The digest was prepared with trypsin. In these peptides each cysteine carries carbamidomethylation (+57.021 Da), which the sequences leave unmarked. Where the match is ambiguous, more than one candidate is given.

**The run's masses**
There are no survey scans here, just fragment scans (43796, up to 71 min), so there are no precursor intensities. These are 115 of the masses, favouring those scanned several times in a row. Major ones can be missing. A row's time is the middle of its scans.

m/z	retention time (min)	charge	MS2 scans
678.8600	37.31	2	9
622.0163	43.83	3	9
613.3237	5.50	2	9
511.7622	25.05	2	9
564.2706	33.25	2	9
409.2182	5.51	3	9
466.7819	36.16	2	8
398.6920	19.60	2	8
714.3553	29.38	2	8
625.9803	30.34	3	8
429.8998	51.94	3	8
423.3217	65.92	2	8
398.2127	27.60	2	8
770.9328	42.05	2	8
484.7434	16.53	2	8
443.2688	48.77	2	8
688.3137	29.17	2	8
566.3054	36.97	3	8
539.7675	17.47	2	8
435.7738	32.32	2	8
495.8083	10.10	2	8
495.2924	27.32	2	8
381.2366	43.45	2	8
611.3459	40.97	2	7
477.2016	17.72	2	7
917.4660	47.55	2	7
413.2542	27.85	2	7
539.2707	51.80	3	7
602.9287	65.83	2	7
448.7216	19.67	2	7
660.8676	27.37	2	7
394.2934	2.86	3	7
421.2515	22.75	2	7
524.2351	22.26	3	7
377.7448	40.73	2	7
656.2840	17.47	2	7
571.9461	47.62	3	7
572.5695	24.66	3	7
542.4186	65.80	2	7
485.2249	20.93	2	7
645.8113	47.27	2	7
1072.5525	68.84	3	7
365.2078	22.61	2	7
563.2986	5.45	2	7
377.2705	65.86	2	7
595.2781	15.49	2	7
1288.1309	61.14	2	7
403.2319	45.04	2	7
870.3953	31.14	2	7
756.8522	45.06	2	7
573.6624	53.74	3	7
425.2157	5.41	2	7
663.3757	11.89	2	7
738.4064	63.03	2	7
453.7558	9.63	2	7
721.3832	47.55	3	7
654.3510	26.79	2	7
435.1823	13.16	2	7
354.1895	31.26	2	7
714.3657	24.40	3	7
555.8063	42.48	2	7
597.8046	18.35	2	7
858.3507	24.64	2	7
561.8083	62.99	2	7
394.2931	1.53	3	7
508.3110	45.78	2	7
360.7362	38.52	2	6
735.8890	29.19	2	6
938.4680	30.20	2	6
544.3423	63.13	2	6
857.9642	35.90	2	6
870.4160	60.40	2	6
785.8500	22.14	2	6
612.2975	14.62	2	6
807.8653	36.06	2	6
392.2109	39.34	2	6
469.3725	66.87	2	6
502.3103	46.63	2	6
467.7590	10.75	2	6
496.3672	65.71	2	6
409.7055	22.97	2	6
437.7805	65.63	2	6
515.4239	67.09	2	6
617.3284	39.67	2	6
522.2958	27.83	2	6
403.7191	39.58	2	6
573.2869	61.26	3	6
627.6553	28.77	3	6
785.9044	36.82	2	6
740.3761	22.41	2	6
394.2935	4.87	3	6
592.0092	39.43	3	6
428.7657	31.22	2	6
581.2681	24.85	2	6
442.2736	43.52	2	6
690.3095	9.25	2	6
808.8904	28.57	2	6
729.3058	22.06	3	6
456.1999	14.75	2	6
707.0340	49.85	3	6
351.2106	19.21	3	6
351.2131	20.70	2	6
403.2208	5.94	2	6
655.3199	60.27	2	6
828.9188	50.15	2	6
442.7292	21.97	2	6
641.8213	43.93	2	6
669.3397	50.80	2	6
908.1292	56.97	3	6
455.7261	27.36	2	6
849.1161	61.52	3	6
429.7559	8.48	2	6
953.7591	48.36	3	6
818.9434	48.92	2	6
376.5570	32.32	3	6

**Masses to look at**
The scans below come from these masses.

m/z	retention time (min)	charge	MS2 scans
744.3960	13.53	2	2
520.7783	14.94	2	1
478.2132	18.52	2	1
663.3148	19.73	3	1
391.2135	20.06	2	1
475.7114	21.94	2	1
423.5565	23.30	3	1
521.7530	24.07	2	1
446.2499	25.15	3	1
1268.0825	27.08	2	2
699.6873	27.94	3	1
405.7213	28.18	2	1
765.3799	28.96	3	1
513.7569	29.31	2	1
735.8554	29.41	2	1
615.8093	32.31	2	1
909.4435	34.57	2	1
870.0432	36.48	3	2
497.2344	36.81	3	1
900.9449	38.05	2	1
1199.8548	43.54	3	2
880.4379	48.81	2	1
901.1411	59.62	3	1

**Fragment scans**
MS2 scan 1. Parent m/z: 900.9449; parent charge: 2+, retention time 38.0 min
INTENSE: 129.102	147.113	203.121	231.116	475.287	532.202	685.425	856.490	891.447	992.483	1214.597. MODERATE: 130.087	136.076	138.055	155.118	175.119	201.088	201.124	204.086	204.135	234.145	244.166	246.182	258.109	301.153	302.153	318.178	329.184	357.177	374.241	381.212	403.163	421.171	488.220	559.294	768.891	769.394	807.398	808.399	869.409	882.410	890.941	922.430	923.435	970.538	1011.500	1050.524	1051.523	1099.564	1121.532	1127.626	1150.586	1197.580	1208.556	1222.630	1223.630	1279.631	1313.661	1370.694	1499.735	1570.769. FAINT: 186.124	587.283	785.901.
Rank 1: VMAEGVDENGNPITQVK [99%]
Annotation: 147.11 y(1)+ +K, 246.18 y(2)+ +V, 374.24 y(3)+ +Q, 475.29 y(4)+ +T, 685.43 y(6)+ +PI, 856.49 y(8)+ +GN, 970.54 y(9)+ +N, 1099.56 y(10)+ +E, 1214.60 y(11)+ +D, 1313.66 y(12)+ +V, 1370.69 y(13)+ +G, 1499.74 y(14)+ +E, 1570.77 y(15)+ +A, 785.90 y(15)++, 231.12 b(2)+ +VM, 302.15 b(3)+ +A, 488.22 b(5)+ +EG, 587.28 b(6)+ +V, 129.10 y(1)-H2O+, 130.09 y(1)-NH3+, 1197.58 y(11)-NH3+, 203.12 a(2)+, 559.29 a(6)+, 201.09 int. AE, 258.11 int. AEG, 329.18 int. TQV, 357.18 int. AEGV
Probably mixed in: FDGTVEVKDGGFEVNGK (2+), giving 204.14 y(2)+, 318.18 y(3)+, 421.17 b(4)+, 807.40 y(8)+, 922.43 y(9)+, 1050.52 y(10)+

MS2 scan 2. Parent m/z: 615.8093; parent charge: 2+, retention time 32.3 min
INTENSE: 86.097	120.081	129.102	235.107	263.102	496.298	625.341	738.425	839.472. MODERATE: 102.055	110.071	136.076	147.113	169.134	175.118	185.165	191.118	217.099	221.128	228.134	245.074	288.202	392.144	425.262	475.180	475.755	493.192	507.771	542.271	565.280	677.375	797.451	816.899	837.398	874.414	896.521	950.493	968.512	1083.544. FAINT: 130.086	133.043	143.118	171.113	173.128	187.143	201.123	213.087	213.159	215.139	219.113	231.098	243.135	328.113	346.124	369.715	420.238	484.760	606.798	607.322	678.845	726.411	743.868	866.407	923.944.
Rank 1: FDETIEAHIR [99%]
Annotation: 175.12 y(1)+ +R, 288.20 y(2)+ +I, 425.26 y(3)+ +H, 496.30 y(4)+ +A, 625.34 y(5)+ +E, 738.43 y(6)+ +I, 369.72 y(6)++, 839.47 y(7)+ +T, 420.24 y(7)++, 968.51 y(8)+ +E, 484.76 y(8)++, 1083.54 y(9)+ +D, 542.27 y(9)++, 263.10 b(2)+ +FD, 392.14 b(3)+ +E, 493.19 b(4)+ +T, 475.76 y(8)-H2O++, 475.18 b(4)-H2O+, 235.11 a(2)+, 606.80 prec-H2O++, 187.14 int. TI-CO, 213.09 int. ET-H2O, 215.14 int. TI, 231.10 int. ET, 243.14 int. IE, 245.07 int. DE, 328.11 int. DET-H2O, 346.12 int. DET, 86.10 imm. L/I, 102.06 imm. E, 110.07 imm. H, 120.08 imm. F

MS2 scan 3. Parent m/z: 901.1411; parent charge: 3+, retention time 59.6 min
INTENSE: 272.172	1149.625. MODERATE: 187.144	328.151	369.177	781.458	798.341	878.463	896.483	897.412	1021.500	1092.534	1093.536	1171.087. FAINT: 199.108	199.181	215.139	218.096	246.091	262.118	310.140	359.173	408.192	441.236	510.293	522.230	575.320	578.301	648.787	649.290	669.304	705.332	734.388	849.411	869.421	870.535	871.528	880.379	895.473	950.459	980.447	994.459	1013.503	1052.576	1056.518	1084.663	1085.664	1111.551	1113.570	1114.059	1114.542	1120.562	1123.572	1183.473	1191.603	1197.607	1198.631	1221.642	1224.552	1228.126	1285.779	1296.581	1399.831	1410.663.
Rank 1: not identified

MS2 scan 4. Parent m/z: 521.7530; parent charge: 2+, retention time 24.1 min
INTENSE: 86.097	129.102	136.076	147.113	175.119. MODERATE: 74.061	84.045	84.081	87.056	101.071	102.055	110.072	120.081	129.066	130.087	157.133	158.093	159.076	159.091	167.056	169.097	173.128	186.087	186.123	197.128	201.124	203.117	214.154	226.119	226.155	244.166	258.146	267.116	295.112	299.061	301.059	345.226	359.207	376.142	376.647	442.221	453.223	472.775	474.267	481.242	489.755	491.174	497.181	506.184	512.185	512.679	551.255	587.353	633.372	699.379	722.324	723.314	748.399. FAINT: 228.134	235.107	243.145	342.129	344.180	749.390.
Rank 1: M(ox)FDFNKPK [95%]
Annotation: 147.11 y(1)+ +K, 244.17 y(2)+ +P, 633.37 y(5)+ +FNK, 748.40 y(6)+ +D, 295.11 b(2)+ +M(ox)F, 129.10 y(1)-H2O+, 130.09 y(1)-NH3+, 226.16 y(2)-H2O+, 267.12 a(2)+, 489.76 prec-CH4SO++, 84.08 imm. K-NH3, 87.06 imm. N, 120.08 imm. F

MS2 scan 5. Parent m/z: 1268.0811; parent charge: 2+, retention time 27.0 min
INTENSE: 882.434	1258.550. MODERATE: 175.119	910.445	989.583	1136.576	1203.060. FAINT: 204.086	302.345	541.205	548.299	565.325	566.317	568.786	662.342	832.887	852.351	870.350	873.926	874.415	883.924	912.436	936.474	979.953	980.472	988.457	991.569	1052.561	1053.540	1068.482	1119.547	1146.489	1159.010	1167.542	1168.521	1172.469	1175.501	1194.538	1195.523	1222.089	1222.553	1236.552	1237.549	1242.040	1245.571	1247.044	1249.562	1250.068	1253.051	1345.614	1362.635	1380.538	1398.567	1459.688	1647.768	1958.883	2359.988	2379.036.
Rank 1: EAPTCPDVSTNPEPCSLNPHRR picked at isotope +1 [90%]
Annotation: 175.12 y(1)+ +R, 565.33 y(4)+ +PHR, 1136.58 y(9)+, 1362.64 y(11)+ +PE, 832.89 y(14)++ +STN, 882.43 y(15)++ +V, 988.46 y(17)++ +PD, 1068.48 y(18)++ +C, 1167.54 y(20)++ +PT, 1203.06 y(21)++ +A, 870.35 b(8)+, 1172.47 b(11)+ +STN, 1398.57 b(13)+ +PE, 2359.99 b(21)+, 548.30 y(4)-NH3+, 662.34 y(5)-NH3+, 1119.55 y(9)-NH3+, 1345.61 y(11)-NH3+, 1459.69 y(12)-NH3+, 1647.77 y(14)-NH3+, 873.93 y(15)-NH3++, 1958.88 y(17)-NH3+, 979.95 y(17)-NH3++, 1159.01 y(20)-NH3++, 1194.54 y(21)-NH3++, 541.21 b(5)-H2O+, 852.35 b(8)-H2O+, 1380.54 b(13)-H2O+, 1258.55 prec-H2O++

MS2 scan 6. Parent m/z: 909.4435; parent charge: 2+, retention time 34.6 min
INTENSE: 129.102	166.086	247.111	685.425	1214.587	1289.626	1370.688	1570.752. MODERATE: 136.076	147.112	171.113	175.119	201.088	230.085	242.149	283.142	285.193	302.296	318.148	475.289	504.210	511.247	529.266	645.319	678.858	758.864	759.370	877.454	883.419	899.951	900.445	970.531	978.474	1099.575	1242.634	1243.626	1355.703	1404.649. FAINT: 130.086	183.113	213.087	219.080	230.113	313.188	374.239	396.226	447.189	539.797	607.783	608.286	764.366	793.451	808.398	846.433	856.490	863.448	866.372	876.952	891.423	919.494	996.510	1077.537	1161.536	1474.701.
Rank 1: VM(ox)AEGVDENGNPITQVK picked at isotope +1 [99%]
Annotation: 147.11 y(1)+ +K, 374.24 y(3)+ +QV, 475.29 y(4)+ +T, 685.43 y(6)+ +PI, 856.49 y(8)+ +GN, 970.53 y(9)+ +N, 1099.58 y(10)+ +E, 1214.59 y(11)+ +D, 1370.69 y(13)+ +GV, 1570.75 y(15)+ +AE, 247.11 b(2)+ +VM(ox), 318.15 b(3)+ +A, 447.19 b(4)+ +E, 504.21 b(5)+ +G, 129.10 y(1)-H2O+, 130.09 y(1)-NH3+, 183.11 b(2)-CH4SO+

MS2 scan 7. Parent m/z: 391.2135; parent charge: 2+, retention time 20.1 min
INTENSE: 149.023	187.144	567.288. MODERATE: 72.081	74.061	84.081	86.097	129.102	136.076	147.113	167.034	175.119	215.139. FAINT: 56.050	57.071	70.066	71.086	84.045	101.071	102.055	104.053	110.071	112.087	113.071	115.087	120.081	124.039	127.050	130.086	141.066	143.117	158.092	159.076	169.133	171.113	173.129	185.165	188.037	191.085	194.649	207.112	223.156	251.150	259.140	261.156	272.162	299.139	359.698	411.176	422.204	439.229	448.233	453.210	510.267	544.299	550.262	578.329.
Rank 1: TLGAYTR [95%]
Annotation: 175.12 y(1)+ +R, 439.23 y(3)+ +YT, 510.27 y(4)+ +A, 567.29 y(5)+ +G, 215.14 b(2)+ +TL, 272.16 b(3)+ +G, 158.09 y(1)-NH3+, 259.14 y(2)-NH3+, 422.20 y(3)-NH3+, 550.26 y(5)-NH3+, 74.06 a(1)+, 187.14 a(2)+, 143.12 int. LG-CO, 171.11 int. LG, 86.10 imm. L/I, 112.09 imm. R-NH3, 136.08 imm. Y

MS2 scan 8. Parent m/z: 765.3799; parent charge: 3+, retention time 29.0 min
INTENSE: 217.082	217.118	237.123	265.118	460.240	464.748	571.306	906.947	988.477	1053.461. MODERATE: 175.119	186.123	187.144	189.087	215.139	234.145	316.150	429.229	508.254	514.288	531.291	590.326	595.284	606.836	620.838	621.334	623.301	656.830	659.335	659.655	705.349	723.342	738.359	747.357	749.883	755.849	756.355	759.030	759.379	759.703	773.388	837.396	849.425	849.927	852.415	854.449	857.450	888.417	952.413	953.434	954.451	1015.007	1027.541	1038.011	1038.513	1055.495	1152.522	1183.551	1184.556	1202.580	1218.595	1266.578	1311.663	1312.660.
Rank 1: TYLKDVHAVNVTDNQSSVM(ox)R picked at isotope +1 [99%]
Annotation: 175.12 y(1)+ +R, 508.25 y(4)+ +SVM(ox), 595.28 y(5)+ +S, 723.34 y(6)+ +Q, 837.40 y(7)+ +N, 952.41 y(8)+ +D, 1053.46 y(9)+ +T, 1152.52 y(10)+ +V, 1266.58 y(11)+ +N, 1015.01 y(18)++, 265.12 b(2)+ +TY, 621.33 b(5)+ +LKD, 857.45 b(7)+ +VH, 429.23 b(7)++, 464.75 b(8)++ +A, 1027.54 b(9)+ +V, 514.29 b(9)++, 571.31 b(10)++ +N, 620.84 b(11)++ +V, 849.93 b(15)++, 531.29 y(5)-CH4SO+, 773.39 y(7)-CH4SO+, 888.42 y(8)-CH4SO+, 1202.58 y(11)-CH4SO+, 237.12 a(2)+, 759.03 prec-H2O+++, 759.38 prec-NH3+++, 189.09 int. TD-CO, 217.08 int. TD, 316.15 int. VTD

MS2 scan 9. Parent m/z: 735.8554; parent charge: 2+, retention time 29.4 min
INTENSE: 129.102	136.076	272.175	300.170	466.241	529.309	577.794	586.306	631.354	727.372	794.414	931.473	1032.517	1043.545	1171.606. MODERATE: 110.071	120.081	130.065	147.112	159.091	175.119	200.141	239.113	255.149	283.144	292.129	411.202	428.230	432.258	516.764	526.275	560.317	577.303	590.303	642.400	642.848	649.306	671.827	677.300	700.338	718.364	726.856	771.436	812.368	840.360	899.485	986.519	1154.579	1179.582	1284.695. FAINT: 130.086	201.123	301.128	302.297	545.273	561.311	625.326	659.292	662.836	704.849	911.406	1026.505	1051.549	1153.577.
Rank 1: AGYFTHYAGAGTVR [90%]
Annotation: 175.12 y(1)+ +R, 432.26 y(4)+ +GTV, 560.32 y(6)+ +GA, 631.35 y(7)+ +A, 794.41 y(8)+ +Y, 931.47 y(9)+ +H, 466.24 y(9)++, 1032.52 y(10)+ +T, 516.76 y(10)++, 1179.58 y(11)+ +F, 590.30 y(11)++, 671.83 y(12)++ +Y, 700.34 y(13)++ +G, 292.13 b(3)+ +AGY, 677.30 b(6)+ +FTH, 840.36 b(7)+ +Y, 911.41 b(8)+ +A, 662.84 y(12)-H2O++, 659.29 b(6)-H2O+, 649.31 a(6)+, 812.37 a(7)+, 726.86 prec-H2O++, 201.12 int. TV, 239.11 int. TH, 301.13 int. HY, 110.07 imm. H, 120.08 imm. F, 136.08 imm. Y
Probably mixed in: WLQGSQELPREK (2+), giving 147.11 y(1)+, 300.17 b(2)+, 428.23 b(3)+, 529.31 y(4)+, 771.44 y(6)+, 986.52 y(8)+, 1043.55 y(9)+, 1171.61 y(10)+, 1284.70 y(11)+

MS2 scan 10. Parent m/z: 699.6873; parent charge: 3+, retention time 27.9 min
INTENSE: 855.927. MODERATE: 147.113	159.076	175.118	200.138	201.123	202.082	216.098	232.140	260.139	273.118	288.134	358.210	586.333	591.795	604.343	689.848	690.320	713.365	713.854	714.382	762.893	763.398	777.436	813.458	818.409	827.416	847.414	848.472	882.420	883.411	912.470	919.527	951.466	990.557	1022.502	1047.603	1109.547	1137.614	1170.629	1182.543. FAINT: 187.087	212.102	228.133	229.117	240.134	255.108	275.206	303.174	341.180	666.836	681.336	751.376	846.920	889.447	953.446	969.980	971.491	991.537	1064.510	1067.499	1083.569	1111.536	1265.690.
Rank 1: ASNIGEVCQFAAAGKETSKK picked at isotope +1 [99%]
Annotation: 147.11 y(1)+ +K, 275.21 y(2)+ +K, 777.44 y(7)+, 848.47 y(8)+ +A, 919.53 y(9)+ +A, 990.56 y(10)+ +A, 1137.61 y(11)+ +F, 1265.69 y(12)+ +Q, 713.37 y(13)++ +C, 762.89 y(14)++ +V, 827.42 y(15)++ +E, 855.93 y(16)++ +G, 912.47 y(17)++ +I, 159.08 b(2)+ +AS, 273.12 b(3)+ +N, 818.41 y(15)-H2O++, 846.92 y(16)-H2O++, 847.41 y(16)-NH3++, 255.11 b(3)-H2O+, 763.40 y(14)++ M+1

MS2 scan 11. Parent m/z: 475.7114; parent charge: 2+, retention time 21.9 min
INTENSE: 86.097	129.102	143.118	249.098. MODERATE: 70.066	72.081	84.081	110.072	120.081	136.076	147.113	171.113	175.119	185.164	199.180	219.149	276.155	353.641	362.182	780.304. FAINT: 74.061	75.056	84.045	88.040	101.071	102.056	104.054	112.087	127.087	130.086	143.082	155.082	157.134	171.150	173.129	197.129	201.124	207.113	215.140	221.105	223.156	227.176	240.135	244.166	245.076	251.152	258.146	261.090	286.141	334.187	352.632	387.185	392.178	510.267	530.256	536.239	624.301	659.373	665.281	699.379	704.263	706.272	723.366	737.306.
Rank 1: GIDEMEEK [80%]
Annotation: 147.11 y(1)+ +K, 276.16 y(2)+ +E, 536.24 y(4)+ +ME, 665.28 y(5)+ +E, 780.30 y(6)+ +D, 171.11 b(2)+ +GI, 286.14 b(3)+ +D, 129.10 y(1)-H2O+, 130.09 y(1)-NH3+, 387.19 y(3)-H2O+, 143.12 a(2)+, 258.15 a(3)+, 84.05 imm. E-H2O, 84.08 imm. K-NH3, 86.10 imm. L/I, 88.04 imm. D, 102.06 imm. E, 104.05 imm. M

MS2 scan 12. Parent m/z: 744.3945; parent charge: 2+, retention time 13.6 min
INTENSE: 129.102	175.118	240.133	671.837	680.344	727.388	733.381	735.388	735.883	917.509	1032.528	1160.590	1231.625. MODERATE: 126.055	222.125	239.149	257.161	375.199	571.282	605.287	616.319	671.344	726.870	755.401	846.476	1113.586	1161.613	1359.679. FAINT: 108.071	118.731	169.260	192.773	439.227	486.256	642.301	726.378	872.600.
Rank 1: KQAQDAIKTEAER [99%]
Annotation: 175.12 y(1)+ +R, 375.20 y(3)+ +AE, 605.29 y(5)+ +TE, 733.38 y(6)+ +K, 846.48 y(7)+ +I, 917.51 y(8)+ +A, 1032.53 y(9)+ +D, 1160.59 y(10)+ +Q, 1231.63 y(11)+ +A, 616.32 y(11)++, 1359.68 y(12)+ +Q, 680.34 y(12)++, 257.16 b(2)+ +KQ, 571.28 b(5)+ +AQD, 755.40 b(7)+ +AI, 1113.59 b(10)+ +KTE, 671.34 y(12)-H2O++, 671.84 y(12)-NH3++, 239.15 b(2)-H2O+, 240.13 b(2)-NH3+, 439.23 b(4)-NH3+, 735.39 prec-H2O++, 735.88 prec-NH3++

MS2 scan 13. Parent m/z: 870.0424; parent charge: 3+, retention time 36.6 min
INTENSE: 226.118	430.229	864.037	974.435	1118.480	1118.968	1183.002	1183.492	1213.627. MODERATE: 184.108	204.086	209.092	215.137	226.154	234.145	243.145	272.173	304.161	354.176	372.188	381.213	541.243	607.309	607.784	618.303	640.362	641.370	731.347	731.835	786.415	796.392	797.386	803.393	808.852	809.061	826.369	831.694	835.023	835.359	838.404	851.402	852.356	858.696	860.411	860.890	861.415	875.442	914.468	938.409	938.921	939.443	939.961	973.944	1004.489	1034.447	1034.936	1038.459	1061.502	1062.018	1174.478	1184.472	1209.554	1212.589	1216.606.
Rank 1: NKECEAFICNCDRN(deam)AAICFSK [55%]; else NKECEAFICNCDRNAAICFSK picked at isotope +1 [20%]; else NKECEAFICN(deam)CDRNAAICFSK [10%]
Annotation for the leading candidate: 234.15 y(2)+ +SK, 381.21 y(3)+ +F, 541.24 y(4)+ +C, 938.92 y(15)++, 974.44 y(16)++ +A, 1118.97 y(18)++ +CE, 1183.49 y(19)++ +E, 243.15 b(2)+ +NK, 372.19 b(3)+ +E, 1034.45 b(17)++, 1174.48 y(19)-H2O++, 226.12 b(2)-NH3+, 354.18 b(3)-H2O+, 864.04 prec-H2O+++

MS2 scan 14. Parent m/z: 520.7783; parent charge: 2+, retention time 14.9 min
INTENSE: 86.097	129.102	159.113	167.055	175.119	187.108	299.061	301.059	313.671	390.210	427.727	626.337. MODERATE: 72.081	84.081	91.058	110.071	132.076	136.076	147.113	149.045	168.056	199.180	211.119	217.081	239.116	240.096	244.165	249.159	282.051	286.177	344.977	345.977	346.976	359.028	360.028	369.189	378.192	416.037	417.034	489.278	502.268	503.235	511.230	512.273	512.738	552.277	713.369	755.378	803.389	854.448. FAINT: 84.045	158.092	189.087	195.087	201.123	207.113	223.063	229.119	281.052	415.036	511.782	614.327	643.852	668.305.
Rank 1: SVVEHVGTGR [99%]
Annotation: 175.12 y(1)+ +R, 390.21 y(4)+ +GTG, 489.28 y(5)+ +V, 626.34 y(6)+ +H, 313.67 y(6)++, 755.38 y(7)+ +E, 378.19 y(7)++, 854.45 y(8)+ +V, 427.73 y(8)++, 187.11 b(2)+ +SV, 286.18 b(3)+ +V, 552.28 b(5)+ +EH, 158.09 y(1)-NH3+, 369.19 y(7)-H2O++, 159.11 a(2)+, 201.12 int. VE-CO, 229.12 int. VE, 72.08 imm. V, 84.05 imm. E-H2O, 110.07 imm. H

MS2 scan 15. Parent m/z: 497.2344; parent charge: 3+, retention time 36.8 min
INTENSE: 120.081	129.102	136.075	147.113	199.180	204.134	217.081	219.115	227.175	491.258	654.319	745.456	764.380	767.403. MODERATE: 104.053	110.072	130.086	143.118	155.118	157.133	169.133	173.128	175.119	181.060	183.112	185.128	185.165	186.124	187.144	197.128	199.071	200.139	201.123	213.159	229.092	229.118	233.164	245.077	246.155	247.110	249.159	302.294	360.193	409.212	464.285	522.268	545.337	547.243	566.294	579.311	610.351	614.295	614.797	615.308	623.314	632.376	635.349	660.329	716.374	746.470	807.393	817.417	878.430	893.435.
Rank 1: DENNSITHDFIGK [99%]
Annotation: 147.11 y(1)+ +K, 204.13 y(2)+ +G, 464.29 y(4)+ +FI, 579.31 y(5)+ +D, 716.37 y(6)+ +H, 817.42 y(7)+ +T, 409.21 y(7)++, 566.29 y(10)++ +NSI, 623.31 y(11)++ +N, 245.08 b(2)+ +DE, 129.10 y(1)-H2O+, 130.09 y(1)-NH3+, 186.12 y(2)-H2O+, 614.80 y(11)-NH3++, 217.08 a(2)+, 110.07 imm. H, 120.08 imm. F

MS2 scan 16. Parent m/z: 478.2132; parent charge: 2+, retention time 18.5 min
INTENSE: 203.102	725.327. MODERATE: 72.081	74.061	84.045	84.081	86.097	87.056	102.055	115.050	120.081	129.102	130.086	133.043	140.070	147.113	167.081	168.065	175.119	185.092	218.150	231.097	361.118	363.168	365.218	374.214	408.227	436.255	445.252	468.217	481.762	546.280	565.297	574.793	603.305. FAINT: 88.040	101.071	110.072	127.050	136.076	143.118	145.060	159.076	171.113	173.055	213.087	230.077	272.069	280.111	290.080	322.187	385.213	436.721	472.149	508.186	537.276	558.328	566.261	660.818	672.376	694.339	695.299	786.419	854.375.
Rank 1: TECEAFAK [99%]
Annotation: 147.11 y(1)+ +K, 218.15 y(2)+ +A, 365.22 y(3)+ +F, 436.26 y(4)+ +A, 565.30 y(5)+ +E, 725.33 y(6)+ +C, 363.17 y(6)++, 854.38 y(7)+ +E, 231.10 b(2)+ +TE, 129.10 y(1)-H2O+, 130.09 y(1)-NH3+, 213.09 b(2)-H2O+, 74.06 a(1)+, 203.10 a(2)+, 361.12 int. CEA, 508.19 int. CEAF, 84.05 imm. E-H2O, 84.08 imm. K-NH3, 102.06 imm. E, 120.08 imm. F, 133.04 imm. C(cam)

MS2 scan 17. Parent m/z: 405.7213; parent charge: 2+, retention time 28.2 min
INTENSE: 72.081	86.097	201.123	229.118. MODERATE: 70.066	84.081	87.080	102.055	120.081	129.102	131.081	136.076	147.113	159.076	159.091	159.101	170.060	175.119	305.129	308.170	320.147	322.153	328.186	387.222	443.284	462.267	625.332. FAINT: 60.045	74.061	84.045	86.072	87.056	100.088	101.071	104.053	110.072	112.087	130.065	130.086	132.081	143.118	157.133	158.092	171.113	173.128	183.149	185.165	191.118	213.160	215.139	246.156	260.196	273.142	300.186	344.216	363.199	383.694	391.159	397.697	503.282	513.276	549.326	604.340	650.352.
Rank 1: none found

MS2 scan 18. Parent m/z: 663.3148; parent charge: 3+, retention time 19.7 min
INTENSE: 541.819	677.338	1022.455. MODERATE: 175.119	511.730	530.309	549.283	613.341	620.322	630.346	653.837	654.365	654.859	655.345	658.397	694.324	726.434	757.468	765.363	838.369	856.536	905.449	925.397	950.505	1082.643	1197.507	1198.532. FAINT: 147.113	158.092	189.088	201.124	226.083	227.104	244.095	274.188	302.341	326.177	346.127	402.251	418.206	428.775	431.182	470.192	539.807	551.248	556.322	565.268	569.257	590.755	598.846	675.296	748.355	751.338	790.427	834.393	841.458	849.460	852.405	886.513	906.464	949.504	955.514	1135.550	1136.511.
Rank 1: VTHNNQASTEDIGAM(ox)QVR picked at isotope +1 [99%]
Annotation: 175.12 y(1)+ +R, 274.19 y(2)+ +V, 402.25 y(3)+ +Q, 549.28 y(4)+ +M(ox), 620.32 y(5)+ +A, 677.34 y(6)+ +G, 790.43 y(7)+ +I, 905.45 y(8)+ +D, 1135.55 y(10)+ +TE, 201.12 b(2)+ +VT, 694.32 b(6)+, 765.36 b(7)+ +A, 852.41 b(8)+ +S, 1197.51 b(11)+ +TED, 158.09 y(1)-NH3+, 556.32 y(5)-CH4SO+, 613.34 y(6)-CH4SO+, 841.46 y(8)-CH4SO+, 834.39 b(8)-H2O+, 590.76 b(11)-NH3++, 675.30 b(13)-H2O++, 346.13 int. TED

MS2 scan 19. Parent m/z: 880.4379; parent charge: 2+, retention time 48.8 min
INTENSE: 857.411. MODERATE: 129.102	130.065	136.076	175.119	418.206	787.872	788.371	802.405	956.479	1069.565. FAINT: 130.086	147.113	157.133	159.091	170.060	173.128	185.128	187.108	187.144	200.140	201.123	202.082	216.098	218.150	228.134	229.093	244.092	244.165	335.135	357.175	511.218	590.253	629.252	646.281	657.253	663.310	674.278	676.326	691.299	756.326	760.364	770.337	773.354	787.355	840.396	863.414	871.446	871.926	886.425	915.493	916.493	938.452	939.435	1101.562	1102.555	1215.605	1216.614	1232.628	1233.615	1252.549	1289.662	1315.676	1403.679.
Rank 1: LNENGYIVPGLGDAGDR [99%]
Annotation: 175.12 y(1)+ +R, 418.21 y(4)+ +AGD, 590.25 y(6)+ +GD, 760.36 y(8)+ +GL, 857.41 y(9)+ +P, 956.48 y(10)+ +V, 1069.57 y(11)+ +I, 1232.63 y(12)+ +Y, 1403.68 y(14)+ +NG, 228.13 b(2)+ +LN, 357.18 b(3)+ +E, 691.30 b(6)+ +NGY, 1215.61 y(12)-NH3+, 511.22 b(5)-NH3+, 674.28 b(6)-NH3+, 787.36 b(7)-NH3+, 886.43 b(8)-NH3+, 200.14 a(2)+, 663.31 a(6)+, 871.93 prec-NH3++, 216.10 int. NE-CO, 244.09 int. NE, 335.14 int. NGY, 136.08 imm. Y, 1216.61 y(12)-NH3+ M+1

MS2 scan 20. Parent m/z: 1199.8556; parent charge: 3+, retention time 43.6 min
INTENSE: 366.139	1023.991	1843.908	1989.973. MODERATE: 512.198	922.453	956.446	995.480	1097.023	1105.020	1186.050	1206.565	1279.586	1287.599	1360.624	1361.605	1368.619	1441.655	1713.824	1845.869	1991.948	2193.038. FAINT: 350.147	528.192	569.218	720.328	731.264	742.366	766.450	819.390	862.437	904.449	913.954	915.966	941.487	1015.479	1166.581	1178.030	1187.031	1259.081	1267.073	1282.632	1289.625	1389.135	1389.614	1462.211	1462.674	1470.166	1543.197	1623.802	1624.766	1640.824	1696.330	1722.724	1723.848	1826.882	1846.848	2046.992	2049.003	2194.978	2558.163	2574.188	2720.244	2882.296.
Rank 1: unassigned

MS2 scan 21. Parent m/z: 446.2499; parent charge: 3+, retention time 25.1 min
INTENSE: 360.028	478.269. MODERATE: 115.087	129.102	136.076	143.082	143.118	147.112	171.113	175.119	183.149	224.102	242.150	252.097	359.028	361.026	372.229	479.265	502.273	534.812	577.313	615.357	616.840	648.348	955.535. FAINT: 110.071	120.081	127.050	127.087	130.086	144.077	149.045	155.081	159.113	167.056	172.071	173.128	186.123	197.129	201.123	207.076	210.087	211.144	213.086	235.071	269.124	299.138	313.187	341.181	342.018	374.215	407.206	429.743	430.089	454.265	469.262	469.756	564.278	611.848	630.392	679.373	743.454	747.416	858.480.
Rank 1: NGPLPDKLQQAR [99%]
Annotation: 175.12 y(1)+ +R, 374.22 y(3)+ +QA, 502.27 y(4)+ +Q, 615.36 y(5)+ +L, 743.45 y(6)+ +K, 372.23 y(6)++, 858.48 y(7)+ +D, 429.74 y(7)++, 955.54 y(8)+ +P, 478.27 y(8)++, 534.81 y(9)++ +L, 611.85 y(11)++ +GP, 172.07 b(2)+ +NG, 269.12 b(3)+ +P, 479.27 b(5)+ +LP, 469.26 y(8)-H2O++, 469.76 y(8)-NH3++, 252.10 b(3)-NH3+, 144.08 a(2)+, 341.18 int. PDK, 454.27 int. LPDK

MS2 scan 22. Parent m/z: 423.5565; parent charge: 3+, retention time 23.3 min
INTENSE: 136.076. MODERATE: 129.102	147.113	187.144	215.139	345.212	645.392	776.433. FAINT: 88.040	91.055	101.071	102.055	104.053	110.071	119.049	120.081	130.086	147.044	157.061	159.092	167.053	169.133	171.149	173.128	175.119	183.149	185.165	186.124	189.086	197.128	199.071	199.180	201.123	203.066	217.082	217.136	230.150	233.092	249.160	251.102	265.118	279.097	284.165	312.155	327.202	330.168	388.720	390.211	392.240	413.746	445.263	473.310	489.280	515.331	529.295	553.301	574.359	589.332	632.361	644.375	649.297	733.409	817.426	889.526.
Rank 1: TDYIVSWLSGK [35%]
Annotation: 147.11 y(1)+ +K, 776.43 y(7)+, 388.72 y(7)++, 889.53 y(8)+ +I, 445.26 y(8)++, 217.08 b(2)+ +TD, 129.10 y(1)-H2O+, 130.09 y(1)-NH3+, 186.12 y(2)-H2O+, 199.07 b(2)-H2O+, 189.09 a(2)+, 88.04 imm. D, 136.08 imm. Y, 159.09 imm. W

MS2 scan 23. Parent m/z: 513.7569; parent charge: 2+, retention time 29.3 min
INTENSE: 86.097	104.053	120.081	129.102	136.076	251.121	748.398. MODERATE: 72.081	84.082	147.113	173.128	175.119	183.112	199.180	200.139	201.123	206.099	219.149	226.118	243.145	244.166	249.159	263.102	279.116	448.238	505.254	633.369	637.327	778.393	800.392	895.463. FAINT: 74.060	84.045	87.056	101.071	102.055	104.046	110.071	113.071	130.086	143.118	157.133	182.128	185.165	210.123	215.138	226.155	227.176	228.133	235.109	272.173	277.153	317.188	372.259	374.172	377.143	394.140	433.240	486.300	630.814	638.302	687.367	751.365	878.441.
Compared with scan 4, this peptide measures about 15.99 Da lighter. The peaks in common include scan 4's y(1)+, y(2)+, y(5)+ and y(6)+. Moved by the same mass: scan 4's b(2)+ to 279.12.
Rank 1: MFDFNKPK [99%]
Annotation: 147.11 y(1)+ +K, 244.17 y(2)+ +P, 372.26 y(3)+ +K, 486.30 y(4)+ +N, 633.37 y(5)+ +F, 317.19 y(5)++, 748.40 y(6)+ +D, 895.46 y(7)+ +F, 448.24 y(7)++, 279.12 b(2)+ +MF, 394.14 b(3)+ +D, 129.10 y(1)-H2O+, 130.09 y(1)-NH3+, 226.16 y(2)-H2O+, 878.44 y(7)-NH3+, 251.12 a(2)+, 235.11 int. FD-CO, 243.15 int. NK, 263.10 int. FD, 377.14 int. DFN, 84.08 imm. K-NH3, 87.06 imm. N, 104.05 imm. M, 120.08 imm. F

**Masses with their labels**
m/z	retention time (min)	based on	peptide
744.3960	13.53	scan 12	KQAQDAIKTEAER
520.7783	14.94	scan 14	SVVEHVGTGR
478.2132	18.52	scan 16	TECEAFAK
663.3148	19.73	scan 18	VTHNNQASTEDIGAM(ox)QVR picked at isotope +1
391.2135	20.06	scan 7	TLGAYTR
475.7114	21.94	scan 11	GIDEMEEK (uncertain)
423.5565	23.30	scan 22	TDYIVSWLSGK (only a guess)
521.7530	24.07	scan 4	M(ox)FDFNKPK
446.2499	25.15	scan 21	NGPLPDKLQQAR
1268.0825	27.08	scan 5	EAPTCPDVSTNPEPCSLNPHRR picked at isotope +1
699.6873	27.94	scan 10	ASNIGEVCQFAAAGKETSKK picked at isotope +1
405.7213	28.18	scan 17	unlabelled
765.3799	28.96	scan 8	TYLKDVHAVNVTDNQSSVM(ox)R picked at isotope +1
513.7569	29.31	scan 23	MFDFNKPK
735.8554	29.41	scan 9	AGYFTHYAGAGTVR
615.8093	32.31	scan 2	FDETIEAHIR
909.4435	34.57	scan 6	VM(ox)AEGVDENGNPITQVK picked at isotope +1
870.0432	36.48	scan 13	NKECEAFICNCDRN(deam)AAICFSK (modification uncertain)
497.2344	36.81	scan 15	DENNSITHDFIGK
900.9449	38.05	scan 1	VMAEGVDENGNPITQVK
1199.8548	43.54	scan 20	unlabelled
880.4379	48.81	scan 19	LNENGYIVPGLGDAGDR
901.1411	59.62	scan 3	unlabelled